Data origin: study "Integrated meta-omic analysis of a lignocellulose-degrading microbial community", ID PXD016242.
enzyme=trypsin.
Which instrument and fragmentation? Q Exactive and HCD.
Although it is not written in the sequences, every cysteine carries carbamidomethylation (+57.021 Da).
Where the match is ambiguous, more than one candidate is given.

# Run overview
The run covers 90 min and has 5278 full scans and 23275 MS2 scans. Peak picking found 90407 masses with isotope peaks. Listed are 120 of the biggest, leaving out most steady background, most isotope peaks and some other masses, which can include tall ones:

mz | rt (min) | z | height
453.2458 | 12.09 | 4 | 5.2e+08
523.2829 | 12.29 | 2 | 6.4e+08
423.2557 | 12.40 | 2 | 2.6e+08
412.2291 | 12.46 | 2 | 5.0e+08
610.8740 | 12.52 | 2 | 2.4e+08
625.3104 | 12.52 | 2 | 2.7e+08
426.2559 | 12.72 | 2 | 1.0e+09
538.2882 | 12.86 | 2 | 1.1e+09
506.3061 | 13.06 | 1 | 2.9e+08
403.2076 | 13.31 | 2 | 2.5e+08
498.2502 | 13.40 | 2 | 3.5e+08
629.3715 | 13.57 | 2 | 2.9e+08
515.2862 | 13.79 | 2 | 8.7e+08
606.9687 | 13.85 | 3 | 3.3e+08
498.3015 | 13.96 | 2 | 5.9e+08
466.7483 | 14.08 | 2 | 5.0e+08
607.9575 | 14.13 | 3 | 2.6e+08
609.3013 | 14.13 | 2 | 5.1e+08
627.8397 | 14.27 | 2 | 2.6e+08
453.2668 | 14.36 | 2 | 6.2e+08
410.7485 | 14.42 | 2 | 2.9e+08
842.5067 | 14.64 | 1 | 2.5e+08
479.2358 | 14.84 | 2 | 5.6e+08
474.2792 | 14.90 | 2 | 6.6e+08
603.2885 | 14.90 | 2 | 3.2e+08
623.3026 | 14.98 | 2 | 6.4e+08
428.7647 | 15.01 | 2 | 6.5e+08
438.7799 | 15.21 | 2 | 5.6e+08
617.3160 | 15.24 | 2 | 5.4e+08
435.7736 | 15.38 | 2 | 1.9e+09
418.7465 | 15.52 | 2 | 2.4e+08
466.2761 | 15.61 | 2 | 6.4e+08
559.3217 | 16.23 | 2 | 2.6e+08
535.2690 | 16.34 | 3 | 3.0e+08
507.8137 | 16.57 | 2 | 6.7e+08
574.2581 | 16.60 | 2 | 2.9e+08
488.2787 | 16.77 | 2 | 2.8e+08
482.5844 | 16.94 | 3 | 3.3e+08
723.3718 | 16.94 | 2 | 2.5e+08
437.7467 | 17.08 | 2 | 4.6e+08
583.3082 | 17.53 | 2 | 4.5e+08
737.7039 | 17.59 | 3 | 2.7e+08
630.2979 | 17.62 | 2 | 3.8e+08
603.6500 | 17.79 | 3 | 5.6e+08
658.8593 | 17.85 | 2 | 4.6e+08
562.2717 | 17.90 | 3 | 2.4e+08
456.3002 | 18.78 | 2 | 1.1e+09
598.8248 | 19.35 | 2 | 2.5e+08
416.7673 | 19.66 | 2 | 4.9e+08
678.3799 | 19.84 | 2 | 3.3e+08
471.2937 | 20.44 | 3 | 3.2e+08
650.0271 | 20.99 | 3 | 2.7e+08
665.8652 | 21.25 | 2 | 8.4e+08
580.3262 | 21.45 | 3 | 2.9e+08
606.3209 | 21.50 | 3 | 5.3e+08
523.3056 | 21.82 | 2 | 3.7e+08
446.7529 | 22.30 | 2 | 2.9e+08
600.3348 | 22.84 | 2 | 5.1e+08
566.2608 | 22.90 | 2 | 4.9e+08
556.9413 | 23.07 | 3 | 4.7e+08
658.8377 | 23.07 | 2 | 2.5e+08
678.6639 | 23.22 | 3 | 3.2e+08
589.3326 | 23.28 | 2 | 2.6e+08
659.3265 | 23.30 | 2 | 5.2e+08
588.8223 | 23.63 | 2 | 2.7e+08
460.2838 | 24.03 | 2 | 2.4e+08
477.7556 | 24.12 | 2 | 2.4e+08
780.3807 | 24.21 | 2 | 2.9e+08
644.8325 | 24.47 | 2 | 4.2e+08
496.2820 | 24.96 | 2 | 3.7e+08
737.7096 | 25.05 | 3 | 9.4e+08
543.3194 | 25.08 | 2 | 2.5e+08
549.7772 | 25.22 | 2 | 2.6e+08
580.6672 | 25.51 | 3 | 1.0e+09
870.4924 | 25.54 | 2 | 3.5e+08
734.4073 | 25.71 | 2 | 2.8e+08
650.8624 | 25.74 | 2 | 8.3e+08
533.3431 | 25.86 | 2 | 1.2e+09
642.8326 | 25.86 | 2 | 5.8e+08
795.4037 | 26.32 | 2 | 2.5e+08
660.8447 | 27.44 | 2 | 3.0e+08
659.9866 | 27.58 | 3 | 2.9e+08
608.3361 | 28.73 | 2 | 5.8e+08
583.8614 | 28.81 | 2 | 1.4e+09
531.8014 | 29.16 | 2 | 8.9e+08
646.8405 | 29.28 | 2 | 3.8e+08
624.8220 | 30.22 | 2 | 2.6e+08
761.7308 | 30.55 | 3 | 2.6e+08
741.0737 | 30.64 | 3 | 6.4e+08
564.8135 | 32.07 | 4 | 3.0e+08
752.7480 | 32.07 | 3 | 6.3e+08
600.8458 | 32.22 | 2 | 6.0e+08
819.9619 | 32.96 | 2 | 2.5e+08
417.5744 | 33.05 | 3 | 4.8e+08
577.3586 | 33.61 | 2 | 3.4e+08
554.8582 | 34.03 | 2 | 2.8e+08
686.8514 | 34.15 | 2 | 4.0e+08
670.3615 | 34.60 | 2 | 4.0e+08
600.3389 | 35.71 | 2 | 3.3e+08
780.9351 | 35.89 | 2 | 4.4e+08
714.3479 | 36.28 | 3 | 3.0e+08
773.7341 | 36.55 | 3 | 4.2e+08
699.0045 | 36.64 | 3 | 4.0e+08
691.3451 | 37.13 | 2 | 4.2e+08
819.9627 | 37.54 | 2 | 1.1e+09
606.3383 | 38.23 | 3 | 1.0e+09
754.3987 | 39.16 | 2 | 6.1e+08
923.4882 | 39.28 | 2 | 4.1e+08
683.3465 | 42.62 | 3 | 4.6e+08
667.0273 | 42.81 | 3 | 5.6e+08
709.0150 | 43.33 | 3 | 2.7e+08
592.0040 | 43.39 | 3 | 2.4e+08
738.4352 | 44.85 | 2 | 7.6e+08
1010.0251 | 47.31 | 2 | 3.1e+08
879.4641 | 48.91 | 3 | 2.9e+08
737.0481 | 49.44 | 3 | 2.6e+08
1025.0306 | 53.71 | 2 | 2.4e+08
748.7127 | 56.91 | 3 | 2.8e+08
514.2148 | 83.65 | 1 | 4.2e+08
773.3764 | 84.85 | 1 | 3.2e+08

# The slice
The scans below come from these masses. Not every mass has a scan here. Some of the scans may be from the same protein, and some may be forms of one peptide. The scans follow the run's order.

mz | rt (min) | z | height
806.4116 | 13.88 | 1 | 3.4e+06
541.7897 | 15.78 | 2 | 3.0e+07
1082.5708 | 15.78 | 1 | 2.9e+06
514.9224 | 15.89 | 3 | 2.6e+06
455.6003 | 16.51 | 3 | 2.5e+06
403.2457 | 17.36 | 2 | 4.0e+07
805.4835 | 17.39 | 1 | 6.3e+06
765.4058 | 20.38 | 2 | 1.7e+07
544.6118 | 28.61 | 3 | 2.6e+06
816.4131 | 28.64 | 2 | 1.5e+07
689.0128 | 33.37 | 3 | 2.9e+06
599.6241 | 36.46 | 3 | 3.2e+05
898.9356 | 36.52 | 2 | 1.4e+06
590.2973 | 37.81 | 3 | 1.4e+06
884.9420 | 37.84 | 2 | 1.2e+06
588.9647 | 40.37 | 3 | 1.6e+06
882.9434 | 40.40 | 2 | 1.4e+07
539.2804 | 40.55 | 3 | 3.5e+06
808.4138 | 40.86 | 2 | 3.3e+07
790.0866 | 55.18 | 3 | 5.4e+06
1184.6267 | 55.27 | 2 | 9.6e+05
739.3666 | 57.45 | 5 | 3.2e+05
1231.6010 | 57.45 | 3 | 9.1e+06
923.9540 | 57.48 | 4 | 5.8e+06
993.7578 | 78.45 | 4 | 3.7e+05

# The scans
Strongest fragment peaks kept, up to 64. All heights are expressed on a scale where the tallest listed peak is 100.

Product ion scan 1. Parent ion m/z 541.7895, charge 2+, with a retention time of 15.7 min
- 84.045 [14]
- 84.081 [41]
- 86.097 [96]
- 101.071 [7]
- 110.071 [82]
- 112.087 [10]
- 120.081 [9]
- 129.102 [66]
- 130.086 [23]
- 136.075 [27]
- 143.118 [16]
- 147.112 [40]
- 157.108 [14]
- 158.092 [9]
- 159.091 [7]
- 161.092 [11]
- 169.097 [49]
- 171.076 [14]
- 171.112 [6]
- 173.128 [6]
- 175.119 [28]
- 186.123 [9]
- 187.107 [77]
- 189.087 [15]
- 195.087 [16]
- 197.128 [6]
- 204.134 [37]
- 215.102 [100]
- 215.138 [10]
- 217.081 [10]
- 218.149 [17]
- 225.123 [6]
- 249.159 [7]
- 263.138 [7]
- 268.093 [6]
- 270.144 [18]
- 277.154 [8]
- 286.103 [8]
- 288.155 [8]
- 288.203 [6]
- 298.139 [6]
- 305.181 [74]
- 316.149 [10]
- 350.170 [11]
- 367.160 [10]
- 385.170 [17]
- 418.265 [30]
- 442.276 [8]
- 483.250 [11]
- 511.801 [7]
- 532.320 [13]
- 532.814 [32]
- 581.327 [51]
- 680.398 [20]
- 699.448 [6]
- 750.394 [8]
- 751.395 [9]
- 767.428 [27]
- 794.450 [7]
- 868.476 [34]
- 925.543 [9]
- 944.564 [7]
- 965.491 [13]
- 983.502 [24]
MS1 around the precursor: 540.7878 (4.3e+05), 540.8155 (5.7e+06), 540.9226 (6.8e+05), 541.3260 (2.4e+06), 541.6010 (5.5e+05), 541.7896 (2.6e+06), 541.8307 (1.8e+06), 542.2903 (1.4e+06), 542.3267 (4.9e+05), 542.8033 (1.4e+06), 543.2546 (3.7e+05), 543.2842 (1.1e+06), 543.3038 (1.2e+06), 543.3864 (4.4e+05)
Shortlist:
1. VDTSVYLTGK - 99%
Assigned peaks:
- 84.045 [14] n/a
- 84.081 [41] immonium K-NH3
- 86.097 [96] immonium L/I
- 101.071 [7] n/a
- 110.071 [82] n/a
- 112.087 [10] n/a
- 120.081 [9] n/a
- 129.102 [66] y1-H2O
- 130.086 [23] y1-NH3
- 136.075 [27] immonium Y
- 143.118 [16] n/a
- 147.112 [40] y1
- 157.108 [14] n/a
- 158.092 [9] n/a
- 159.091 [7] n/a
- 161.092 [11] int. TS-CO
- 169.097 [49] n/a
- 171.076 [14] int. TS-H2O
- 171.112 [6] n/a
- 173.128 [6] n/a
- 175.119 [28] n/a
- 186.123 [9] y2-H2O
- 187.107 [77] a2
- 189.087 [15] int. TS
- 195.087 [16] n/a
- 197.128 [6] int. LT-H2O
- 204.134 [37] y2
- 215.102 [100] b2
- 215.138 [10] int. LT
- 217.081 [10] int. DT
- 218.149 [17] n/a
- 225.123 [6] n/a
- 249.159 [7] int. YL-CO
- 263.138 [7] int. VY
- 268.093 [6] n/a
- 270.144 [18] n/a
- 277.154 [8] int. YL
- 286.103 [8] n/a
- 288.155 [8] a3
- 288.203 [6] n/a
- 298.139 [6] b3-H2O
- 305.181 [74] y3
- 316.149 [10] b3
- 350.170 [11] int. SVY
- 367.160 [10] n/a
- 385.170 [17] b4-H2O
- 418.265 [30] y4
- 442.276 [8] n/a
- 483.250 [11] y9-H2O^2
- 511.801 [7] n/a
- 532.320 [13] n/a
- 532.814 [32] n/a
- 581.327 [51] y5
- 680.398 [20] y6
- 699.448 [6] n/a
- 750.394 [8] n/a
- 751.395 [9] n/a
- 767.428 [27] y7
- 794.450 [7] n/a
- 868.476 [34] y8
- 925.543 [9] n/a
- 944.564 [7] n/a
- 965.491 [13] y9-H2O
- 983.502 [24] y9

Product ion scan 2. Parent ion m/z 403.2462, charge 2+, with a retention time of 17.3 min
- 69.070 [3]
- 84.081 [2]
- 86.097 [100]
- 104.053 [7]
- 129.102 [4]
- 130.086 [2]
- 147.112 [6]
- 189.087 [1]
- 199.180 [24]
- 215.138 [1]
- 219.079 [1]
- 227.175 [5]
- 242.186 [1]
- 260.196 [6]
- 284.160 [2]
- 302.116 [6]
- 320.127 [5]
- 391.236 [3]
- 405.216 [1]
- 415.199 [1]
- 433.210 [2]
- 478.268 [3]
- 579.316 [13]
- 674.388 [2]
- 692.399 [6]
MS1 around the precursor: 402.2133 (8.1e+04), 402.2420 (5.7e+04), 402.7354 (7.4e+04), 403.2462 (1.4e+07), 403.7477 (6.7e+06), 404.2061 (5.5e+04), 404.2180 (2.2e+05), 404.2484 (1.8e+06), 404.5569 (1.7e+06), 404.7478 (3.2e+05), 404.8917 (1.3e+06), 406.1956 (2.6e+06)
Shortlist:
1. ILTSMLK - 99%
Assigned peaks:
- 69.070 [3] n/a
- 84.081 [2] immonium K-NH3
- 86.097 [100] immonium L/I
- 104.053 [7] immonium M
- 129.102 [4] y1-H2O
- 130.086 [2] y1-NH3
- 147.112 [6] y1
- 189.087 [1] int. TS
- 199.180 [24] a2
- 215.138 [1] int. LT
- 219.079 [1] int. SM
- 227.175 [5] b2
- 242.186 [1] y2-H2O
- 260.196 [6] y2
- 284.160 [2] n/a
- 302.116 [6] int. TSM-H2O
- 320.127 [5] int. TSM
- 391.236 [3] y3
- 405.216 [1] n/a
- 415.199 [1] n/a
- 433.210 [2] int. LTSM
- 478.268 [3] y4
- 579.316 [13] y5
- 674.388 [2] y6-H2O
- 692.399 [6] y6

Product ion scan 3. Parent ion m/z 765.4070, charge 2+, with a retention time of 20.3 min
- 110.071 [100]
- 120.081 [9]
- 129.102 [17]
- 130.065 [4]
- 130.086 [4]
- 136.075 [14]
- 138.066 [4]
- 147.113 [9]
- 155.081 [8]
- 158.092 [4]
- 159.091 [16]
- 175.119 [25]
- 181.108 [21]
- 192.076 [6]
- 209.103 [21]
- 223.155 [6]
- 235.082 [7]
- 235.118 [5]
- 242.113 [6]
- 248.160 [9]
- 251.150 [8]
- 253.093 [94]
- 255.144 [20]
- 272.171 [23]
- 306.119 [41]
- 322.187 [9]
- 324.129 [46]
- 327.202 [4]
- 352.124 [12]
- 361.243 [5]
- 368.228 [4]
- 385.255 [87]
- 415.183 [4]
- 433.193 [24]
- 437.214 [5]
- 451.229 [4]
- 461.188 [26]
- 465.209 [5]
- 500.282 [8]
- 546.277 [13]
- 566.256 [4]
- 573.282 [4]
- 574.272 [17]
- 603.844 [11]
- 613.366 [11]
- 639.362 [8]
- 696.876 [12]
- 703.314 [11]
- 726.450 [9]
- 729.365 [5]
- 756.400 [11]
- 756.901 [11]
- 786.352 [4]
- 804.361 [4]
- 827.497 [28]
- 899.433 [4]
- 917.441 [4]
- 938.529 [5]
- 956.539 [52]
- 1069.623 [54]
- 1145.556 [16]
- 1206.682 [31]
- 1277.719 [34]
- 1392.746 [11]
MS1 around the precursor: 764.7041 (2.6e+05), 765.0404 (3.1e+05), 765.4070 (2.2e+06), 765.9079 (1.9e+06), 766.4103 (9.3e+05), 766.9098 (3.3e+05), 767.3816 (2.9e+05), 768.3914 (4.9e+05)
Shortlist: none found

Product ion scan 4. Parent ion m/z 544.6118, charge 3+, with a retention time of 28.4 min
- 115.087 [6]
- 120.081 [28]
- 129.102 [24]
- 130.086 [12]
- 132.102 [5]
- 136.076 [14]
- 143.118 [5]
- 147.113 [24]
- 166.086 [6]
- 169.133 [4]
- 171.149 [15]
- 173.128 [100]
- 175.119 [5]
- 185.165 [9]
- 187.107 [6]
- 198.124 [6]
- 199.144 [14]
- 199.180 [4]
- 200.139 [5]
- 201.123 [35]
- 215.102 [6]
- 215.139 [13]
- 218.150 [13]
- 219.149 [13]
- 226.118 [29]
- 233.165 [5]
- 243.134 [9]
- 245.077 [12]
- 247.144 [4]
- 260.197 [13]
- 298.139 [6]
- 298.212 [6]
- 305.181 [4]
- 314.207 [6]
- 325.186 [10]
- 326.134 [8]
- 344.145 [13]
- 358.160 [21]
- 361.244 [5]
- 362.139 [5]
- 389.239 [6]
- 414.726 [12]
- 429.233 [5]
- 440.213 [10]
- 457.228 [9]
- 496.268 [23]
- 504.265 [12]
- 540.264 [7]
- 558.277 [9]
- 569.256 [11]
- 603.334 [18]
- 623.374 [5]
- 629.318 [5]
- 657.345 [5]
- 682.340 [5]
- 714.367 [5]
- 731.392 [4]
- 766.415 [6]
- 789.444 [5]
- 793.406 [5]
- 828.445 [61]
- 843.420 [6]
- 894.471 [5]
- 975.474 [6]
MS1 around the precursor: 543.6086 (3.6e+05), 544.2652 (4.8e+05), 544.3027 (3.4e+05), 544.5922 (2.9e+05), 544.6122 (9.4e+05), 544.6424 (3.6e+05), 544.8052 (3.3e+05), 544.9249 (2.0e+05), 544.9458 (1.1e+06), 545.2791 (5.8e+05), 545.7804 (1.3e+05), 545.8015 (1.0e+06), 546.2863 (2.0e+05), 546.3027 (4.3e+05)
Shortlist:
1. SLIEDVM(+15.99)PQVDELK - 99%
Assigned peaks:
- 115.087 [6] n/a
- 120.081 [28] n/a
- 129.102 [24] y1-H2O
- 130.086 [12] y1-NH3
- 132.102 [5] n/a
- 136.076 [14] n/a
- 143.118 [5] n/a
- 147.113 [24] y1
- 166.086 [6] n/a
- 169.133 [4] n/a
- 171.149 [15] n/a
- 173.128 [100] a2
- 175.119 [5] n/a
- 185.165 [9] n/a
- 187.107 [6] int. DV-CO
- 198.124 [6] int. PQ-CO
- 199.144 [14] n/a
- 199.180 [4] n/a
- 200.139 [5] n/a
- 201.123 [35] b2
- 215.102 [6] int. DV
- 215.139 [13] int. IE-CO
- 218.150 [13] n/a
- 219.149 [13] n/a
- 226.118 [29] int. PQ
- 233.165 [5] n/a
- 243.134 [9] int. IE
- 245.077 [12] int. ED
- 247.144 [4] n/a
- 260.197 [13] y2
- 298.139 [6] n/a
- 298.212 [6] n/a
- 305.181 [4] n/a
- 314.207 [6] b3
- 325.186 [10] int. PQV
- 326.134 [8] int. EDV-H2O
- 344.145 [13] int. EDV
- 358.160 [21] int. IED
- 361.244 [5] n/a
- 362.139 [5] int. DVM(+15.99)
- 389.239 [6] y3
- 414.726 [12] y7^2
- 429.233 [5] n/a
- 440.213 [10] y11^3
- 457.228 [9] int. IEDV
- 496.268 [23] n/a
- 504.265 [12] y4
- 540.264 [7] b5-H2O
- 558.277 [9] b5
- 569.256 [11] int. PQVDE
- 603.334 [18] y5
- 623.374 [5] n/a
- 629.318 [5] n/a
- 657.345 [5] b6
- 682.340 [5] int. PQVDEL
- 714.367 [5] y6-NH3
- 731.392 [4] y6
- 766.415 [6] n/a
- 789.444 [5] n/a
- 793.406 [5] n/a
- 828.445 [61] y7
- 843.420 [6] n/a
- 894.471 [5] n/a
- 975.474 [6] y8

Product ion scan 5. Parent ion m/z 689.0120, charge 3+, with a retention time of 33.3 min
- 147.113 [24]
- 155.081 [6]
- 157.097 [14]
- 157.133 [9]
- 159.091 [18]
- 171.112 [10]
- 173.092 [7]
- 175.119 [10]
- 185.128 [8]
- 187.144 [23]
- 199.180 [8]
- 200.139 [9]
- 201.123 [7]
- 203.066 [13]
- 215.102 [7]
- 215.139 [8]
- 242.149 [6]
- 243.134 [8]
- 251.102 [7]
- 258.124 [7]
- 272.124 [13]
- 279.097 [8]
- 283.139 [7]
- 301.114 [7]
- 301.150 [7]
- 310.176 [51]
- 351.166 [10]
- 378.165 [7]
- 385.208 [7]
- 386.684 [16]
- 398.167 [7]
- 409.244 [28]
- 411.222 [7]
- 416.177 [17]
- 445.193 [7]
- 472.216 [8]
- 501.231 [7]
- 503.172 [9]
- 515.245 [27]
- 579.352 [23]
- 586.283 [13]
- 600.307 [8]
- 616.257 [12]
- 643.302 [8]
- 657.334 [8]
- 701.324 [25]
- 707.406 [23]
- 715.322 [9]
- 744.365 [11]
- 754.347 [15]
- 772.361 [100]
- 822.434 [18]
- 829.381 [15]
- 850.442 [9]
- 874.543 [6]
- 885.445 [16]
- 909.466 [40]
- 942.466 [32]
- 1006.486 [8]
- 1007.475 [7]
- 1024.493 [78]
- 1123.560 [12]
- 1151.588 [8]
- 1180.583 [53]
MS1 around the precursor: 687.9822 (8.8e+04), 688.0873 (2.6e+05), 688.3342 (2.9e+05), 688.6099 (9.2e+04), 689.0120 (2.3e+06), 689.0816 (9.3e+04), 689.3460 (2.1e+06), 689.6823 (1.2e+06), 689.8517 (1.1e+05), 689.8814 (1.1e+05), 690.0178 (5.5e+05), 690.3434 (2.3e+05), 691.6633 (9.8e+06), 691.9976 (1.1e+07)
Shortlist:
1. N(+0.98)GKDVWAIGVDSDQGLVYK - 98%
Assigned peaks:
- 147.113 [24] y1
- 155.081 [6] n/a
- 157.097 [14] int. GV
- 157.133 [9] int. AI-CO
- 159.091 [18] immonium W
- 171.112 [10] int. IG
- 173.092 [7] n/a
- 175.119 [10] n/a
- 185.128 [8] int. AI
- 187.144 [23] n/a
- 199.180 [8] n/a
- 200.139 [9] n/a
- 201.123 [7] n/a
- 203.066 [13] int. DS
- 215.102 [7] int. DV
- 215.139 [8] n/a
- 242.149 [6] int. AIG
- 243.134 [8] n/a
- 251.102 [7] n/a
- 258.124 [7] b5^2
- 272.124 [13] int. GVD
- 279.097 [8] n/a
- 283.139 [7] b3-H2O
- 301.114 [7] int. DQG
- 301.150 [7] b3
- 310.176 [51] y2
- 351.166 [10] b6^2
- 378.165 [7] n/a
- 385.208 [7] int. IGVD
- 386.684 [16] b7^2
- 398.167 [7] b4-H2O
- 409.244 [28] y3
- 411.222 [7] n/a
- 416.177 [17] b4
- 445.193 [7] n/a
- 472.216 [8] int. DVWA
- 501.231 [7] n/a
- 503.172 [9] n/a
- 515.245 [27] b5
- 579.352 [23] y5
- 586.283 [13] n/a
- 600.307 [8] n/a
- 616.257 [12] n/a
- 643.302 [8] n/a
- 657.334 [8] n/a
- 701.324 [25] b6
- 707.406 [23] y6
- 715.322 [9] n/a
- 744.365 [11] a7
- 754.347 [15] b7-H2O
- 772.361 [100] b7
- 822.434 [18] y7
- 829.381 [15] n/a
- 850.442 [9] n/a
- 874.543 [6] n/a
- 885.445 [16] b8
- 909.466 [40] y8
- 942.466 [32] b9
- 1006.486 [8] y9-H2O
- 1007.475 [7] y9-NH3
- 1024.493 [78] y9
- 1123.560 [12] y10
- 1151.588 [8] n/a
- 1180.583 [53] y11

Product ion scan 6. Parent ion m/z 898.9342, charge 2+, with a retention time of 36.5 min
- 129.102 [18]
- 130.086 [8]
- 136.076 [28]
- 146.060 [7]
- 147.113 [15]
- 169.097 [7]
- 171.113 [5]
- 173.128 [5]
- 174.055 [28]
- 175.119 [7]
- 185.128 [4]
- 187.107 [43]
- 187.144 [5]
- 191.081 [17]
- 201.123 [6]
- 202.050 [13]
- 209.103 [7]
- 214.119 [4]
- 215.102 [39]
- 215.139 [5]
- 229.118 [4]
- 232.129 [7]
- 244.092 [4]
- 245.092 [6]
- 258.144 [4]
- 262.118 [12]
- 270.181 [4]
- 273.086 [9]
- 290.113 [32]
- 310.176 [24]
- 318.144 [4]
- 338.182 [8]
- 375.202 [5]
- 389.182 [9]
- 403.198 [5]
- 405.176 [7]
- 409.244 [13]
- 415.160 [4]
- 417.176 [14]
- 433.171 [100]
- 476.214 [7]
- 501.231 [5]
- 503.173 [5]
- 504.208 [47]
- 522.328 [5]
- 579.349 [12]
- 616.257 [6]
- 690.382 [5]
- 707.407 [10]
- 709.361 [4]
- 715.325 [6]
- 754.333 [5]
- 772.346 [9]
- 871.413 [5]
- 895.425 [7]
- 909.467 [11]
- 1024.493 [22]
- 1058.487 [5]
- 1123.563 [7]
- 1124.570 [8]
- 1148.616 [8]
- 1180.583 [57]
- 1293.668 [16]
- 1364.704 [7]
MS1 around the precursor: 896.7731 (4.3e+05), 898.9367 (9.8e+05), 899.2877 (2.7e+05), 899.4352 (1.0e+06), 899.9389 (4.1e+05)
Against scan 5, the neutral mass is about 268.16 Da lighter. Shared peaks include that scan's y2, y3, y5, y6, y8, y9, y10 and y11. Shifted by that mass: scan 5's b6 to 433.171 (b3 here), b7 to 504.208 (b4 here).
Shortlist:
1. DVW(+31.99)AIGVDSDQGLVYK - 90%
Assigned peaks:
- 129.102 [18] y1-H2O
- 130.086 [8] y1-NH3
- 136.076 [28] immonium Y
- 146.060 [7] n/a
- 147.113 [15] y1
- 169.097 [7] n/a
- 171.113 [5] int. IG
- 173.128 [5] n/a
- 174.055 [28] n/a
- 175.119 [7] n/a
- 185.128 [4] int. AI
- 187.107 [43] a2
- 187.144 [5] n/a
- 191.081 [17] n/a
- 201.123 [6] n/a
- 202.050 [13] n/a
- 209.103 [7] n/a
- 214.119 [4] n/a
- 215.102 [39] b2
- 215.139 [5] n/a
- 229.118 [4] n/a
- 232.129 [7] n/a
- 244.092 [4] int. DQ
- 245.092 [6] n/a
- 258.144 [4] n/a
- 262.118 [12] int. W(+31.99)A-CO
- 270.181 [4] int. IGV
- 273.086 [9] n/a
- 290.113 [32] int. W(+31.99)A
- 310.176 [24] y2
- 318.144 [4] int. VW(+31.99)
- 338.182 [8] n/a
- 375.202 [5] n/a
- 389.182 [9] int. VW(+31.99)A
- 403.198 [5] int. W(+31.99)AI
- 405.176 [7] a3
- 409.244 [13] y3
- 415.160 [4] b3-H2O
- 417.176 [14] n/a
- 433.171 [100] b3
- 476.214 [7] a4
- 501.231 [5] n/a
- 503.173 [5] n/a
- 504.208 [47] b4
- 522.328 [5] y4
- 579.349 [12] y5
- 616.257 [6] n/a
- 690.382 [5] y6-NH3
- 707.407 [10] y6
- 709.361 [4] n/a
- 715.325 [6] n/a
- 754.333 [5] n/a
- 772.346 [9] n/a
- 871.413 [5] n/a
- 895.425 [7] n/a
- 909.467 [11] y8
- 1024.493 [22] y9
- 1058.487 [5] n/a
- 1123.563 [7] y10
- 1124.570 [8] y10 M+1
- 1148.616 [8] n/a
- 1180.583 [57] y11
- 1293.668 [16] y12
- 1364.704 [7] y13

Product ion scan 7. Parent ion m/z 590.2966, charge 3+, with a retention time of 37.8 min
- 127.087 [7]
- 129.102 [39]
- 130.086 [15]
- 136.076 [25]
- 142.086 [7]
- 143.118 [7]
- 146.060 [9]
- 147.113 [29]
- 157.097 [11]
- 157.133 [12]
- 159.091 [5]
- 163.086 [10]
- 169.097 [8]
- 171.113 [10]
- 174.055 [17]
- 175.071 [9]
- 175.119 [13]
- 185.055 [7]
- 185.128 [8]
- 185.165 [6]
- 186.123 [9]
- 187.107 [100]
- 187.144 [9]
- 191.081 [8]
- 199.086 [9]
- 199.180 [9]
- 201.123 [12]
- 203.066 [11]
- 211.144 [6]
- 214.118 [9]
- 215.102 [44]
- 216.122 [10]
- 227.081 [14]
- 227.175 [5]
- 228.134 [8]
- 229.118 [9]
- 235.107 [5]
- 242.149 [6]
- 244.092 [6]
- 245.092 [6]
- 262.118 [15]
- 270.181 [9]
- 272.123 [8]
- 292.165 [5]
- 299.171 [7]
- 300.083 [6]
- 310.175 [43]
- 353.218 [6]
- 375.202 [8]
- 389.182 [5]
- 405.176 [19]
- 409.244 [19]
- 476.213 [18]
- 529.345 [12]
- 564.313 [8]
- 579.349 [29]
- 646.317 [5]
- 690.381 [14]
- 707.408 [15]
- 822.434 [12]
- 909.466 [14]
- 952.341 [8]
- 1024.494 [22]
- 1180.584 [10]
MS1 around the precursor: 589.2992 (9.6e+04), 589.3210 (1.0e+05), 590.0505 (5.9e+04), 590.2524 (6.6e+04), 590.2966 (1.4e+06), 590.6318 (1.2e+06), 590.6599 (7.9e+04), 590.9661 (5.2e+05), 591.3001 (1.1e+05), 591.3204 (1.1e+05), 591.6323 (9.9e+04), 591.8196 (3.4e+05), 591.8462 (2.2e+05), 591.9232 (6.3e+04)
Against scan 6, the neutral mass is about 27.99 Da lighter. Shared peaks include that scan's y1, y2, y3, y5, y6, y8, y9 and y11. Shifted by that mass: that scan's b3 to 405.176, b4 to 476.213.
Shortlist:
1. DVW(+3.99)AIGVDSDQGLVYK - 90%
Assigned peaks:
- 127.087 [7] n/a
- 129.102 [39] y1-H2O
- 130.086 [15] y1-NH3
- 136.076 [25] immonium Y
- 142.086 [7] n/a
- 143.118 [7] int. IG-CO
- 146.060 [9] n/a
- 147.113 [29] y1
- 157.097 [11] int. GV
- 157.133 [12] int. AI-CO
- 159.091 [5] immonium W
- 163.086 [10] n/a
- 169.097 [8] n/a
- 171.113 [10] int. IG
- 174.055 [17] n/a
- 175.071 [9] int. DS-CO
- 175.119 [13] n/a
- 185.055 [7] int. DS-H2O
- 185.128 [8] int. AI
- 185.165 [6] n/a
- 186.123 [9] n/a
- 187.107 [100] a2
- 187.144 [9] n/a
- 191.081 [8] n/a
- 199.086 [9] n/a
- 199.180 [9] n/a
- 201.123 [12] n/a
- 203.066 [11] int. DS
- 211.144 [6] n/a
- 214.118 [9] n/a
- 215.102 [44] b2
- 216.122 [10] n/a
- 227.081 [14] n/a
- 227.175 [5] n/a
- 228.134 [8] n/a
- 229.118 [9] n/a
- 235.107 [5] n/a
- 242.149 [6] int. AIG
- 244.092 [6] int. DQ
- 245.092 [6] n/a
- 262.118 [15] int. W(+3.99)A
- 270.181 [9] int. IGV
- 272.123 [8] int. GVD
- 292.165 [5] y2-H2O
- 299.171 [7] int. QGL
- 300.083 [6] n/a
- 310.175 [43] y2
- 353.218 [6] n/a
- 375.202 [8] int. W(+3.99)AI
- 389.182 [5] n/a
- 405.176 [19] b3
- 409.244 [19] y3
- 476.213 [18] b4
- 529.345 [12] n/a
- 564.313 [8] n/a
- 579.349 [29] y5
- 646.317 [5] b6
- 690.381 [14] y6-NH3
- 707.408 [15] y6
- 822.434 [12] y7
- 909.466 [14] y8
- 952.341 [8] n/a
- 1024.494 [22] y9
- 1180.584 [10] y11

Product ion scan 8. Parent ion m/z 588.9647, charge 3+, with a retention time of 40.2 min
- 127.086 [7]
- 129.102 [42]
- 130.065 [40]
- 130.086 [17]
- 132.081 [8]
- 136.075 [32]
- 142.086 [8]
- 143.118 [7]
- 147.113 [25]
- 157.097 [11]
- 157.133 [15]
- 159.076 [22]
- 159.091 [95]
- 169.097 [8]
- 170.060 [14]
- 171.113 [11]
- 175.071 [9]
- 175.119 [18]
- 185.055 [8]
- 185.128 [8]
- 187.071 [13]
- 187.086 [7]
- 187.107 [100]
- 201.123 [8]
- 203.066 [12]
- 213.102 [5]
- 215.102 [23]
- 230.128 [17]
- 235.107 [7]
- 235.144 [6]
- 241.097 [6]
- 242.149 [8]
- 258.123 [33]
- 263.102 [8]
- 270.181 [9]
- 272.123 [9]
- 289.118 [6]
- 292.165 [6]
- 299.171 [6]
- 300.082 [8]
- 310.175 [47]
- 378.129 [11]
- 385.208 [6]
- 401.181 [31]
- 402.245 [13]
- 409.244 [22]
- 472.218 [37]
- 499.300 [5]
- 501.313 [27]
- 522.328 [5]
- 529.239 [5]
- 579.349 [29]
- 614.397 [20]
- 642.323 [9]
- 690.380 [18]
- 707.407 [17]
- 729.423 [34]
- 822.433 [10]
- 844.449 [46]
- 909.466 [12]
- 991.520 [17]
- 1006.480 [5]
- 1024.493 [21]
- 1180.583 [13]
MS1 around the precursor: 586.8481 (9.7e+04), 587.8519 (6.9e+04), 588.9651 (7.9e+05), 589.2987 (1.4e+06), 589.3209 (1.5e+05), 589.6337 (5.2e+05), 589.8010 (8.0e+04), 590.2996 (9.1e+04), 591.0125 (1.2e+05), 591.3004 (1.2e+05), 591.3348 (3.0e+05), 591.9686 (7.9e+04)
Compared with scan 7, the neutral mass is about 4.00 Da lighter. Shared peaks include that scan's y2, y3, y5, y6, y7, y8, y9 and y11. Shifted by that mass: scan 7's b3 to 401.181, b4 to 472.218, b6 to 642.323.
Shortlist:
1. DVWAIGVDSDQGLVYK - 99%
Assigned peaks:
- 127.086 [7] n/a
- 129.102 [42] y1-H2O
- 130.065 [40] n/a
- 130.086 [17] y1-NH3
- 132.081 [8] n/a
- 136.075 [32] immonium Y
- 142.086 [8] n/a
- 143.118 [7] int. IG-CO
- 147.113 [25] y1
- 157.097 [11] int. GV
- 157.133 [15] int. AI-CO
- 159.076 [22] n/a
- 159.091 [95] immonium W
- 169.097 [8] n/a
- 170.060 [14] n/a
- 171.113 [11] int. IG
- 175.071 [9] int. DS-CO
- 175.119 [18] n/a
- 185.055 [8] int. DS-H2O
- 185.128 [8] int. AI
- 187.071 [13] n/a
- 187.086 [7] n/a
- 187.107 [100] a2
- 201.123 [8] n/a
- 203.066 [12] int. DS
- 213.102 [5] n/a
- 215.102 [23] b2
- 230.128 [17] int. WA-CO
- 235.107 [7] n/a
- 235.144 [6] n/a
- 241.097 [6] n/a
- 242.149 [8] int. AIG
- 258.123 [33] int. WA
- 263.102 [8] n/a
- 270.181 [9] int. IGV
- 272.123 [9] int. GVD
- 289.118 [6] n/a
- 292.165 [6] y2-H2O
- 299.171 [6] int. QGL
- 300.082 [8] n/a
- 310.175 [47] y2
- 378.129 [11] n/a
- 385.208 [6] int. IGVD
- 401.181 [31] b3
- 402.245 [13] n/a
- 409.244 [22] y3
- 472.218 [37] b4
- 499.300 [5] n/a
- 501.313 [27] n/a
- 522.328 [5] y4
- 529.239 [5] n/a
- 579.349 [29] y5
- 614.397 [20] n/a
- 642.323 [9] b6
- 690.380 [18] y6-NH3
- 707.407 [17] y6
- 729.423 [34] n/a
- 822.433 [10] y7
- 844.449 [46] n/a
- 909.466 [12] y8
- 991.520 [17] n/a
- 1006.480 [5] y9-H2O
- 1024.493 [21] y9
- 1180.583 [13] y11

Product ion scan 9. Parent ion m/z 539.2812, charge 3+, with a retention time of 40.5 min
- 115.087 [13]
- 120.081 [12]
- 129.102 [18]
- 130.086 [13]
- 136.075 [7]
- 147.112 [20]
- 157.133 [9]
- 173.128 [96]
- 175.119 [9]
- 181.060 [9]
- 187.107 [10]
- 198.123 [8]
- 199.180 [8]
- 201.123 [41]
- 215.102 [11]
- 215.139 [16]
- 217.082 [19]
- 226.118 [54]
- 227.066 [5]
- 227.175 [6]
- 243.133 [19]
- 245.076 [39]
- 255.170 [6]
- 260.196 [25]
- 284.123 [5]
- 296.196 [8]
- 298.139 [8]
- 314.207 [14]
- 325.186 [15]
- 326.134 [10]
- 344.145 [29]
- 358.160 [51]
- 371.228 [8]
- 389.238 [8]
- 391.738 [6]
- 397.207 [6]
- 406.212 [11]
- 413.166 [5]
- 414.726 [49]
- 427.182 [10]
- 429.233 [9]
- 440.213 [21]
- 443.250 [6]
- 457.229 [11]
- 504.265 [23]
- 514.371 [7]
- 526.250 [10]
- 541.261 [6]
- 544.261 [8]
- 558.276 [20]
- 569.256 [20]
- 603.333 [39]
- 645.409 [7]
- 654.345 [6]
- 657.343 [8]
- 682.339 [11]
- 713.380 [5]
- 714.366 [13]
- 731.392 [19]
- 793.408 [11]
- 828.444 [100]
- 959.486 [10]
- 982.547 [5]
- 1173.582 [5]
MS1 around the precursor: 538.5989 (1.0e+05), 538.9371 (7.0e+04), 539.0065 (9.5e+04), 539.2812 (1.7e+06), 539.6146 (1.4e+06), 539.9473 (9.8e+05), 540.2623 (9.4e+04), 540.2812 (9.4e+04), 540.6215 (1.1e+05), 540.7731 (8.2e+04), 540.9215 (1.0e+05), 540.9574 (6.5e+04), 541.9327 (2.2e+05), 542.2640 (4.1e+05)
Compared with scan 4, this peptide measures about 15.99 Da lighter. Recurring here: scan 4's y1, y2, y3, y4, y5, y6, y7 and y7^2. Moved by the same mass: that scan's y8 to 959.486.
Shortlist:
1. SLIEDVMPQVDELK - 99%
Assigned peaks:
- 115.087 [13] n/a
- 120.081 [12] n/a
- 129.102 [18] y1-H2O
- 130.086 [13] y1-NH3
- 136.075 [7] n/a
- 147.112 [20] y1
- 157.133 [9] n/a
- 173.128 [96] a2
- 175.119 [9] n/a
- 181.060 [9] n/a
- 187.107 [10] int. DV-CO
- 198.123 [8] int. PQ-CO
- 199.180 [8] int. LI-CO
- 201.123 [41] b2
- 215.102 [11] int. DV
- 215.139 [16] int. IE-CO
- 217.082 [19] int. ED-CO
- 226.118 [54] int. PQ
- 227.066 [5] int. ED-H2O
- 227.175 [6] int. LI
- 243.133 [19] int. IE
- 245.076 [39] int. ED
- 255.170 [6] n/a
- 260.196 [25] y2
- 284.123 [5] n/a
- 296.196 [8] b3-H2O
- 298.139 [8] n/a
- 314.207 [14] b3
- 325.186 [15] int. PQV
- 326.134 [10] int. EDV-H2O
- 344.145 [29] int. EDV
- 358.160 [51] int. IED
- 371.228 [8] y3-H2O
- 389.238 [8] y3
- 391.738 [6] n/a
- 397.207 [6] n/a
- 406.212 [11] y7-NH3^2
- 413.166 [5] n/a
- 414.726 [49] y7^2
- 427.182 [10] n/a
- 429.233 [9] n/a
- 440.213 [21] int. PQVD
- 443.250 [6] b4
- 457.229 [11] int. IEDV
- 504.265 [23] y4
- 514.371 [7] n/a
- 526.250 [10] n/a
- 541.261 [6] n/a
- 544.261 [8] n/a
- 558.276 [20] b5
- 569.256 [20] int. PQVDE
- 603.333 [39] y5
- 645.409 [7] n/a
- 654.345 [6] n/a
- 657.343 [8] b6
- 682.339 [11] int. PQVDEL
- 713.380 [5] y6-H2O
- 714.366 [13] y6-NH3
- 731.392 [19] y6
- 793.408 [11] n/a
- 828.444 [100] y7
- 959.486 [10] y8
- 982.547 [5] n/a
- 1173.582 [5] y10

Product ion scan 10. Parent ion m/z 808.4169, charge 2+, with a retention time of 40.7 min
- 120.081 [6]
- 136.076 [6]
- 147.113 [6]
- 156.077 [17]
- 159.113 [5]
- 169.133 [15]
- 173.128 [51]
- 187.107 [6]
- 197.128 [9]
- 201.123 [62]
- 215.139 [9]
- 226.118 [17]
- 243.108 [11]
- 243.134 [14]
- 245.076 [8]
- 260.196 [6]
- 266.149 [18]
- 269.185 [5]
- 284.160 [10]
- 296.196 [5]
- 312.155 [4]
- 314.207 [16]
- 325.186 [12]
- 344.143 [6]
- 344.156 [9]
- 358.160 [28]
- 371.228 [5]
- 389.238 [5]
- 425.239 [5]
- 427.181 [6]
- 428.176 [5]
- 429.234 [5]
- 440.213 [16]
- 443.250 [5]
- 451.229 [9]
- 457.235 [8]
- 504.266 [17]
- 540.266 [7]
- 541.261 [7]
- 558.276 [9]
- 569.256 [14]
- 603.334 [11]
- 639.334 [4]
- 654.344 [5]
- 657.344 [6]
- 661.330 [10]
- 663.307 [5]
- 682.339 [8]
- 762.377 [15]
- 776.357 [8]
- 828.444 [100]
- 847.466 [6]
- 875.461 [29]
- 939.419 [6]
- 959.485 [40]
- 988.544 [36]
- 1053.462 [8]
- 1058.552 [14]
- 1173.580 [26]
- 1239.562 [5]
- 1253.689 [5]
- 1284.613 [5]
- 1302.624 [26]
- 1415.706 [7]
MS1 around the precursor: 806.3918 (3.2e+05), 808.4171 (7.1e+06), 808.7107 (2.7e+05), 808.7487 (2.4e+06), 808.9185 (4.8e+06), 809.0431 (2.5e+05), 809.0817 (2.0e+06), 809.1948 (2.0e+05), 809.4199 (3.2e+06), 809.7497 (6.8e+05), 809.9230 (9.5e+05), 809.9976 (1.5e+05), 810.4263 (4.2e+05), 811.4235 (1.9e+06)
Same neutral mass as scan 9, at another charge and at about the same time. Shared peaks include that scan's y1, y2, y3, y4, y5, y7, y8 and y10.
Shortlist:
1. SLIEDVMPQVDELK - 99%
Assigned peaks:
- 120.081 [6] n/a
- 136.076 [6] n/a
- 147.113 [6] y1
- 156.077 [17] n/a
- 159.113 [5] n/a
- 169.133 [15] n/a
- 173.128 [51] a2
- 187.107 [6] n/a
- 197.128 [9] n/a
- 201.123 [62] b2
- 215.139 [9] int. IE-CO
- 226.118 [17] int. PQ
- 243.108 [11] n/a
- 243.134 [14] int. IE
- 245.076 [8] int. ED
- 260.196 [6] y2
- 266.149 [18] n/a
- 269.185 [5] n/a
- 284.160 [10] n/a
- 296.196 [5] b3-H2O
- 312.155 [4] n/a
- 314.207 [16] b3
- 325.186 [12] int. PQV
- 344.143 [6] int. EDV
- 344.156 [9] n/a
- 358.160 [28] int. IED
- 371.228 [5] y3-H2O
- 389.238 [5] y3
- 425.239 [5] b4-H2O
- 427.181 [6] n/a
- 428.176 [5] n/a
- 429.234 [5] n/a
- 440.213 [16] int. PQVD
- 443.250 [5] b4
- 451.229 [9] n/a
- 457.235 [8] n/a
- 504.266 [17] y4
- 540.266 [7] b5-H2O
- 541.261 [7] n/a
- 558.276 [9] b5
- 569.256 [14] int. PQVDE
- 603.334 [11] y5
- 639.334 [4] b6-H2O
- 654.344 [5] n/a
- 657.344 [6] b6
- 661.330 [10] n/a
- 663.307 [5] n/a
- 682.339 [8] int. PQVDEL
- 762.377 [15] n/a
- 776.357 [8] n/a
- 828.444 [100] y7
- 847.466 [6] n/a
- 875.461 [29] n/a
- 939.419 [6] n/a
- 959.485 [40] y8
- 988.544 [36] n/a
- 1053.462 [8] n/a
- 1058.552 [14] y9
- 1173.580 [26] y10
- 1239.562 [5] n/a
- 1253.689 [5] n/a
- 1284.613 [5] y11-H2O
- 1302.624 [26] y11
- 1415.706 [7] y12

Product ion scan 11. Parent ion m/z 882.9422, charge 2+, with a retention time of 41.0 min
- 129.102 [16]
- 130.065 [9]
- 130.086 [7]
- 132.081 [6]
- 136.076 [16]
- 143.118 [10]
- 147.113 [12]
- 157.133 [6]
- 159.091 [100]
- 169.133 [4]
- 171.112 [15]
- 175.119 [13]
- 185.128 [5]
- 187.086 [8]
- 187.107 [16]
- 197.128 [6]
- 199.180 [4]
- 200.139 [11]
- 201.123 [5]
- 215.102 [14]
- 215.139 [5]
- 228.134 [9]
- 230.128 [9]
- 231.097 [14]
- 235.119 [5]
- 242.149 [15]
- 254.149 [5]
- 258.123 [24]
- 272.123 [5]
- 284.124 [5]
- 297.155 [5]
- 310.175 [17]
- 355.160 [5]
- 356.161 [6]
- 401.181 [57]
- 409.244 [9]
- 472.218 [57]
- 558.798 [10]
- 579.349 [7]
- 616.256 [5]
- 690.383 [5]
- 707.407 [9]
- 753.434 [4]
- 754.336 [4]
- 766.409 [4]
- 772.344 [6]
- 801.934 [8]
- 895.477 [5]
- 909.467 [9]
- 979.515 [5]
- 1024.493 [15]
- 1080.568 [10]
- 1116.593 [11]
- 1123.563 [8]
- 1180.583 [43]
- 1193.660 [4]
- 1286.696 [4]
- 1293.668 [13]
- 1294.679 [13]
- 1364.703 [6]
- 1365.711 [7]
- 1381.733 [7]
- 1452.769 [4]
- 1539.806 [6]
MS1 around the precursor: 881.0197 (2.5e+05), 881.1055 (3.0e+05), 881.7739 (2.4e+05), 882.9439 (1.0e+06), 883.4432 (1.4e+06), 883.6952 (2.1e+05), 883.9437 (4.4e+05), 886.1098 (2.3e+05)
Same neutral mass as scan 8, at another charge. Shared peaks include scan 8's y1, y2, y3, y5, y6, y8, y9 and y11.
Shortlist:
1. DVWAIGVDSDQGLVYK - 99%
Assigned peaks:
- 129.102 [16] y1-H2O
- 130.065 [9] n/a
- 130.086 [7] y1-NH3
- 132.081 [6] n/a
- 136.076 [16] immonium Y
- 143.118 [10] int. IG-CO
- 147.113 [12] y1
- 157.133 [6] int. AI-CO
- 159.091 [100] immonium W
- 169.133 [4] n/a
- 171.112 [15] int. IG
- 175.119 [13] n/a
- 185.128 [5] int. AI
- 187.086 [8] n/a
- 187.107 [16] a2
- 197.128 [6] n/a
- 199.180 [4] n/a
- 200.139 [11] n/a
- 201.123 [5] n/a
- 215.102 [14] b2
- 215.139 [5] n/a
- 228.134 [9] n/a
- 230.128 [9] int. WA-CO
- 231.097 [14] n/a
- 235.119 [5] n/a
- 242.149 [15] int. AIG
- 254.149 [5] n/a
- 258.123 [24] int. WA
- 272.123 [5] int. GVD
- 284.124 [5] n/a
- 297.155 [5] n/a
- 310.175 [17] y2
- 355.160 [5] n/a
- 356.161 [6] n/a
- 401.181 [57] b3
- 409.244 [9] y3
- 472.218 [57] b4
- 558.798 [10] n/a
- 579.349 [7] y5
- 616.256 [5] n/a
- 690.383 [5] y6-NH3
- 707.407 [9] y6
- 753.434 [4] n/a
- 754.336 [4] n/a
- 766.409 [4] n/a
- 772.344 [6] n/a
- 801.934 [8] n/a
- 895.477 [5] n/a
- 909.467 [9] y8
- 979.515 [5] n/a
- 1024.493 [15] y9
- 1080.568 [10] n/a
- 1116.593 [11] n/a
- 1123.563 [8] y10
- 1180.583 [43] y11
- 1193.660 [4] n/a
- 1286.696 [4] n/a
- 1293.668 [13] y12
- 1294.679 [13] y12 M+1
- 1364.703 [6] y13
- 1365.711 [7] y13 M+1
- 1381.733 [7] n/a
- 1452.769 [4] n/a
- 1539.806 [6] n/a

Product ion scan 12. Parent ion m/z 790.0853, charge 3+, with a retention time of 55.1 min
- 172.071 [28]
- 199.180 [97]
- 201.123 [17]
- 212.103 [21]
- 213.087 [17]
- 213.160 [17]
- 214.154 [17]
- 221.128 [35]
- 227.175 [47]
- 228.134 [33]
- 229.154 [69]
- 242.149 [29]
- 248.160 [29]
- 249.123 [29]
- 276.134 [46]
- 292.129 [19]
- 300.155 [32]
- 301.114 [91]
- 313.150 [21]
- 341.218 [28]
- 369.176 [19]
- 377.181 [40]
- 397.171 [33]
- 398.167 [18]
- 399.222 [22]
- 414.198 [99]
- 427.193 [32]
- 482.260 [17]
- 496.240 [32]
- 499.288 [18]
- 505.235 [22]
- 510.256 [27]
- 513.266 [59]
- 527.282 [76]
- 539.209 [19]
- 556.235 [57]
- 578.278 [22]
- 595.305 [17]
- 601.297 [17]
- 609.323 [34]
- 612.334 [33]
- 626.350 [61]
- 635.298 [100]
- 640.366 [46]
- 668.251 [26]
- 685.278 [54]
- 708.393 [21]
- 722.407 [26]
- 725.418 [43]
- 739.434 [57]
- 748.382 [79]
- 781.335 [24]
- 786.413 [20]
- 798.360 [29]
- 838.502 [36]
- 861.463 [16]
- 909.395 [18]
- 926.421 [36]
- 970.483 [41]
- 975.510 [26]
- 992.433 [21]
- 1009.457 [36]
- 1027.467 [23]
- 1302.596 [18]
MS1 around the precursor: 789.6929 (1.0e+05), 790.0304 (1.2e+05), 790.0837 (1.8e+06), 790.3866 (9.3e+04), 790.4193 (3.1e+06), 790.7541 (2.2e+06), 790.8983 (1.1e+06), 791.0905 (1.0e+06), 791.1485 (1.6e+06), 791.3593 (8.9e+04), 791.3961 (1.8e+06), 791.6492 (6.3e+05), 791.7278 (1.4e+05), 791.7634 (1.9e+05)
Shortlist:
1. IINGEIVVPTNNEELQTFQLP - 90%
Assigned peaks:
- 172.071 [28] n/a
- 199.180 [97] a2
- 201.123 [17] n/a
- 212.103 [21] n/a
- 213.087 [17] n/a
- 213.160 [17] n/a
- 214.154 [17] n/a
- 221.128 [35] n/a
- 227.175 [47] b2
- 228.134 [33] n/a
- 229.154 [69] y2
- 242.149 [29] n/a
- 248.160 [29] n/a
- 249.123 [29] n/a
- 276.134 [46] n/a
- 292.129 [19] n/a
- 300.155 [32] int. GEI
- 301.114 [91] int. NGE
- 313.150 [21] int. PTN
- 341.218 [28] b3
- 369.176 [19] n/a
- 377.181 [40] int. QTF
- 397.171 [33] n/a
- 398.167 [18] n/a
- 399.222 [22] int. GEIV
- 414.198 [99] int. INGE
- 427.193 [32] int. PTNN
- 482.260 [17] n/a
- 496.240 [32] n/a
- 499.288 [18] a5
- 505.235 [22] n/a
- 510.256 [27] b5-NH3
- 513.266 [59] n/a
- 527.282 [76] b5
- 539.209 [19] n/a
- 556.235 [57] int. PTNNE
- 578.278 [22] n/a
- 595.305 [17] n/a
- 601.297 [17] n/a
- 609.323 [34] n/a
- 612.334 [33] n/a
- 626.350 [61] n/a
- 635.298 [100] n/a
- 640.366 [46] b6
- 668.251 [26] n/a
- 685.278 [54] int. PTNNEE
- 708.393 [21] n/a
- 722.407 [26] b7-NH3
- 725.418 [43] n/a
- 739.434 [57] b7
- 748.382 [79] n/a
- 781.335 [24] n/a
- 786.413 [20] n/a
- 798.360 [29] n/a
- 838.502 [36] b8
- 861.463 [16] n/a
- 909.395 [18] n/a
- 926.421 [36] n/a
- 970.483 [41] n/a
- 975.510 [26] y8
- 992.433 [21] n/a
- 1009.457 [36] n/a
- 1027.467 [23] n/a
- 1302.596 [18] n/a

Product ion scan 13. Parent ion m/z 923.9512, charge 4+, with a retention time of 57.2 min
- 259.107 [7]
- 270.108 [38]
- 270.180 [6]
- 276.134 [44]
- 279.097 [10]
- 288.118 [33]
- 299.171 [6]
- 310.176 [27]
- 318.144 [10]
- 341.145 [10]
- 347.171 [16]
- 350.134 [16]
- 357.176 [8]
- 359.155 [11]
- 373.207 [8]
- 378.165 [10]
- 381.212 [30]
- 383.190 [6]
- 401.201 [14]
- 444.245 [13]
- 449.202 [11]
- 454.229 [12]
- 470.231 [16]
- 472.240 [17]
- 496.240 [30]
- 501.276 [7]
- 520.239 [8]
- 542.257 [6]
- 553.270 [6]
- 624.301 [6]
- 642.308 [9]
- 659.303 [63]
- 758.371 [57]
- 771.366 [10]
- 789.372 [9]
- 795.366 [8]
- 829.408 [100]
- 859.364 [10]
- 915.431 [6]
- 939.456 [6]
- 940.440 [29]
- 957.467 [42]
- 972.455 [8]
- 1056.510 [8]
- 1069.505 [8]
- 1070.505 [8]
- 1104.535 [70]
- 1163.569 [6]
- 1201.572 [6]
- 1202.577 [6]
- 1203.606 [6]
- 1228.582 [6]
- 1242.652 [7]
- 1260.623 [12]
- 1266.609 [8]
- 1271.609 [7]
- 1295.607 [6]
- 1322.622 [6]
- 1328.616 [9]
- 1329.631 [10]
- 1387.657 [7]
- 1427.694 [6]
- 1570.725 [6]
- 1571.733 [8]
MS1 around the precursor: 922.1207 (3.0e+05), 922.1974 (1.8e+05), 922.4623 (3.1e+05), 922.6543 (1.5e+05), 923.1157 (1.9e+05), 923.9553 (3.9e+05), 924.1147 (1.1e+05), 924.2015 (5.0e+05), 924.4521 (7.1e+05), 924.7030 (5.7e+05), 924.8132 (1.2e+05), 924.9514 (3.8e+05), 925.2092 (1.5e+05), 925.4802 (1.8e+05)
Shortlist:
1. GTEIASTFLNQGADIIYHASGASGAGVFQAVYDAYK - 90%
Assigned peaks:
- 259.107 [7] n/a
- 270.108 [38] b3-H2O
- 270.180 [6] n/a
- 276.134 [44] int. FQ
- 279.097 [10] int. YD
- 288.118 [33] b3
- 299.171 [6] int. QAV
- 310.176 [27] y2
- 318.144 [10] n/a
- 341.145 [10] n/a
- 347.171 [16] int. FQA
- 350.134 [16] int. YDA
- 357.176 [8] int. GADI
- 359.155 [11] n/a
- 373.207 [8] a4
- 378.165 [10] int. VYD
- 381.212 [30] y3
- 383.190 [6] b4-H2O
- 401.201 [14] b4
- 444.245 [13] a5
- 449.202 [11] int. AVYD
- 454.229 [12] b5-H2O
- 470.231 [16] y8-H2O^2
- 472.240 [17] b5
- 496.240 [30] y4
- 501.276 [7] n/a
- 520.239 [8] n/a
- 542.257 [6] n/a
- 553.270 [6] n/a
- 624.301 [6] n/a
- 642.308 [9] b7-H2O
- 659.303 [63] y5
- 758.371 [57] y6
- 771.366 [10] n/a
- 789.372 [9] b8-H2O
- 795.366 [8] n/a
- 829.408 [100] y7
- 859.364 [10] n/a
- 915.431 [6] n/a
- 939.456 [6] y8-H2O
- 940.440 [29] y8-NH3
- 957.467 [42] y8
- 972.455 [8] n/a
- 1056.510 [8] n/a
- 1069.505 [8] n/a
- 1070.505 [8] n/a
- 1104.535 [70] y9
- 1163.569 [6] n/a
- 1201.572 [6] b12-H2O
- 1202.577 [6] b12-NH3
- 1203.606 [6] y10
- 1228.582 [6] n/a
- 1242.652 [7] n/a
- 1260.623 [12] y11
- 1266.609 [8] n/a
- 1271.609 [7] n/a
- 1295.607 [6] n/a
- 1322.622 [6] n/a
- 1328.616 [9] n/a
- 1329.631 [10] n/a
- 1387.657 [7] b14-H2O
- 1427.694 [6] n/a
- 1570.725 [6] n/a
- 1571.733 [8] n/a

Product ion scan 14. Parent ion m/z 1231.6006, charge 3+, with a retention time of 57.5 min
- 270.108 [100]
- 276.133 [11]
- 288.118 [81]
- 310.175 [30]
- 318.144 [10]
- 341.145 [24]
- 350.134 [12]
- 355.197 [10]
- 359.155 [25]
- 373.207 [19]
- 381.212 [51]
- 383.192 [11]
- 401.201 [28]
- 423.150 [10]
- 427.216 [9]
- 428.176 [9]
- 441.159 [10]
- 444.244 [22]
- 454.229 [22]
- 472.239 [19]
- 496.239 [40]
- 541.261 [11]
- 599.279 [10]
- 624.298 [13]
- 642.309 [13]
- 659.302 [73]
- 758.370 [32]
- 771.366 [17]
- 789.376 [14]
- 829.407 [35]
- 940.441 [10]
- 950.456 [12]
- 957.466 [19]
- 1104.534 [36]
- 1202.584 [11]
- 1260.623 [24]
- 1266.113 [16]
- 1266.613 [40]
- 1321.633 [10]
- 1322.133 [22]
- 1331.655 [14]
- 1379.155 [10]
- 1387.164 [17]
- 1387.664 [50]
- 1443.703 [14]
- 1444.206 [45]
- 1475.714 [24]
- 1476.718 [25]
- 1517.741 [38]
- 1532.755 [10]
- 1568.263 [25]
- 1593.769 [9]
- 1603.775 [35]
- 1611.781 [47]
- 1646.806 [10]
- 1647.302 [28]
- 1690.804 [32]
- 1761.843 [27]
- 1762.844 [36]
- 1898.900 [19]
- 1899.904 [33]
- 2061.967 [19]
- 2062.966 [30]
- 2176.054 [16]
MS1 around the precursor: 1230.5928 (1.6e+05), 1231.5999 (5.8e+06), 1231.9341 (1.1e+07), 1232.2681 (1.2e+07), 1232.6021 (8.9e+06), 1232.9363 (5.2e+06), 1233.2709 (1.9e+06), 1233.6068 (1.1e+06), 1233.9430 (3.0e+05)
Same neutral mass as scan 13, in a different charge state and at about the same time. The peaks in common include that scan's y3, y4, y5, y6, y7, y8, y9 and y11.
Shortlist:
1. GTEIASTFLNQGADIIYHASGASGAGVFQAVYDAYK - 99%
Assigned peaks:
- 270.108 [100] b3-H2O
- 276.133 [11] int. FQ
- 288.118 [81] b3
- 310.175 [30] y2
- 318.144 [10] n/a
- 341.145 [24] n/a
- 350.134 [12] int. YDA
- 355.197 [10] n/a
- 359.155 [25] n/a
- 373.207 [19] a4
- 381.212 [51] y3
- 383.192 [11] b4-H2O
- 401.201 [28] b4
- 423.150 [10] n/a
- 427.216 [9] n/a
- 428.176 [9] n/a
- 441.159 [10] n/a
- 444.244 [22] a5
- 454.229 [22] b5-H2O
- 472.239 [19] b5
- 496.239 [40] y4
- 541.261 [11] b6-H2O
- 599.279 [10] n/a
- 624.298 [13] n/a
- 642.309 [13] b7-H2O
- 659.302 [73] y5
- 758.370 [32] y6
- 771.366 [17] n/a
- 789.376 [14] b8-H2O
- 829.407 [35] y7
- 940.441 [10] y8-NH3
- 950.456 [12] n/a
- 957.466 [19] y8
- 1104.534 [36] y9
- 1202.584 [11] n/a
- 1260.623 [24] y11
- 1266.113 [16] y25^2
- 1266.613 [40] y25^2 M+1
- 1321.633 [10] y26-NH3^2
- 1322.133 [22] y26-NH3^2 M+1
- 1331.655 [14] y12
- 1379.155 [10] n/a
- 1387.164 [17] y27^2
- 1387.664 [50] y27^2 M+1
- 1443.703 [14] y28^2
- 1444.206 [45] y28^2 M+1
- 1475.714 [24] y14
- 1476.718 [25] y14 M+1
- 1517.741 [38] b31^2
- 1532.755 [10] n/a
- 1568.263 [25] n/a
- 1593.769 [9] n/a
- 1603.775 [35] y16
- 1611.781 [47] n/a
- 1646.806 [10] y32^2
- 1647.302 [28] y32^2 M+1
- 1690.804 [32] y17
- 1761.843 [27] y18
- 1762.844 [36] y18 M+1
- 1898.900 [19] y19
- 1899.904 [33] y19 M+1
- 2061.967 [19] y20
- 2062.966 [30] y20 M+1
- 2176.054 [16] n/a

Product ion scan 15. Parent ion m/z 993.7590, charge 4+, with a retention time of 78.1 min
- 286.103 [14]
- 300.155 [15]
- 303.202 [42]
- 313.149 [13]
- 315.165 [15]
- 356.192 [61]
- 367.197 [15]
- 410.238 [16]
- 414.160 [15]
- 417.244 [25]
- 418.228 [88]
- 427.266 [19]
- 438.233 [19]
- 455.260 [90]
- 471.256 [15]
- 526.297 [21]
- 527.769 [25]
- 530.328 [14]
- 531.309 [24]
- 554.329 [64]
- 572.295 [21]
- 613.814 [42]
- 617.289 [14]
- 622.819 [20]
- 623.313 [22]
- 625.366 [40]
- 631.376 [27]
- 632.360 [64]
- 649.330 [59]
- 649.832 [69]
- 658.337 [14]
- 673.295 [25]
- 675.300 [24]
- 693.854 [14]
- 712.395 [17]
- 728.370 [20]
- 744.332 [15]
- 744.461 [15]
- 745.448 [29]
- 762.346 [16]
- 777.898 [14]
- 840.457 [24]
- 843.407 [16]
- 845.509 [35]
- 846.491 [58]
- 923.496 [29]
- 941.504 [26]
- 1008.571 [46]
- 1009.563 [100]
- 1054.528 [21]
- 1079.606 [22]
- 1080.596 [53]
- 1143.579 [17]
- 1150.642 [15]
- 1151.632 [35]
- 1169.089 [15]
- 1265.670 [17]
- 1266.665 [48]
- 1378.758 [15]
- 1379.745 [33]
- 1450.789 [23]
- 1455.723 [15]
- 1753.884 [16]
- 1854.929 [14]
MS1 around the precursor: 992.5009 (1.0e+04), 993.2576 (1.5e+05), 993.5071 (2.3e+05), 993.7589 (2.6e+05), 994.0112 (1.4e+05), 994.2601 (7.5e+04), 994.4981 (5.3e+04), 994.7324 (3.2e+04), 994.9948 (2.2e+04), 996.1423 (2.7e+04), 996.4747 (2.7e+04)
Shortlist: no confident match

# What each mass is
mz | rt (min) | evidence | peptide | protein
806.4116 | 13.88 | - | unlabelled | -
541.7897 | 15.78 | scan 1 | VDTSVYLTGK | Basic membrane protein family protein (B5Y8V0)
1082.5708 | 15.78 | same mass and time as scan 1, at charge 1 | VDTSVYLTGK | Basic membrane protein family protein (B5Y8V0)
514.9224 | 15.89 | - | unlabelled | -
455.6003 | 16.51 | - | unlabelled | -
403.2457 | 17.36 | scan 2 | ILTSMLK | Basic membrane protein family protein (B5Y8V0)
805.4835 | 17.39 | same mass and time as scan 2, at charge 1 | ILTSMLK | Basic membrane protein family protein (B5Y8V0)
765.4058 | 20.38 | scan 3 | unlabelled | -
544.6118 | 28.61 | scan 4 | SLIEDVM(+15.99)PQVDELK | Basic membrane protein family protein (B5Y8V0)
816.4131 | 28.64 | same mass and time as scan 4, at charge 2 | SLIEDVM(+15.99)PQVDELK | Basic membrane protein family protein (B5Y8V0)
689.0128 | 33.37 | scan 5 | N(+0.98)GKDVWAIGVDSDQGLVYK | Basic membrane protein family protein (B5Y8V0)
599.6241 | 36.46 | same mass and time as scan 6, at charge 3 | DVW(+31.99)AIGVDSDQGLVYK | Basic membrane protein family protein (B5Y8V0)
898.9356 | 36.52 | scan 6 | DVW(+31.99)AIGVDSDQGLVYK | Basic membrane protein family protein (B5Y8V0)
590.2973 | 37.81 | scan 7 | DVW(+3.99)AIGVDSDQGLVYK | Basic membrane protein family protein (B5Y8V0)
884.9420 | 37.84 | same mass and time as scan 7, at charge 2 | DVW(+3.99)AIGVDSDQGLVYK | Basic membrane protein family protein (B5Y8V0)
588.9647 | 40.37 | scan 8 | DVWAIGVDSDQGLVYK | Basic membrane protein family protein (B5Y8V0)
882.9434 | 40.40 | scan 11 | DVWAIGVDSDQGLVYK | Basic membrane protein family protein (B5Y8V0)
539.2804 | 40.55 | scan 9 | SLIEDVMPQVDELK | Basic membrane protein family protein (B5Y8V0)
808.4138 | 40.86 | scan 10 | SLIEDVMPQVDELK | Basic membrane protein family protein (B5Y8V0)
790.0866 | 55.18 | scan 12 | IINGEIVVPTNNEELQTFQLP | Basic membrane protein family protein (B5Y8V0)
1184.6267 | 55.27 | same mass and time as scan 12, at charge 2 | IINGEIVVPTNNEELQTFQLP | Basic membrane protein family protein (B5Y8V0)
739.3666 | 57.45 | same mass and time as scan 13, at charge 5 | GTEIASTFLNQGADIIYHASGASGAGVFQAVYDAYK | Basic membrane protein family protein (B5Y8V0)
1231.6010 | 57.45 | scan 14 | GTEIASTFLNQGADIIYHASGASGAGVFQAVYDAYK | Basic membrane protein family protein (B5Y8V0)
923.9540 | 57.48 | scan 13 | GTEIASTFLNQGADIIYHASGASGAGVFQAVYDAYK | Basic membrane protein family protein (B5Y8V0)
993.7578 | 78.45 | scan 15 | unlabelled | -

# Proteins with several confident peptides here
- Scans 1, 2, 4, 5, 6, 7, 8, 9, 10, 11, 12, 13 and 14: 7 peptides of Basic membrane protein family protein (COPRO5265_0859, B5Y8V0, Coprothermobacter proteolyticus). These scans cover residues 231-285, 299-305, 307-316, 347-360 and 363-383 of its 383 residues.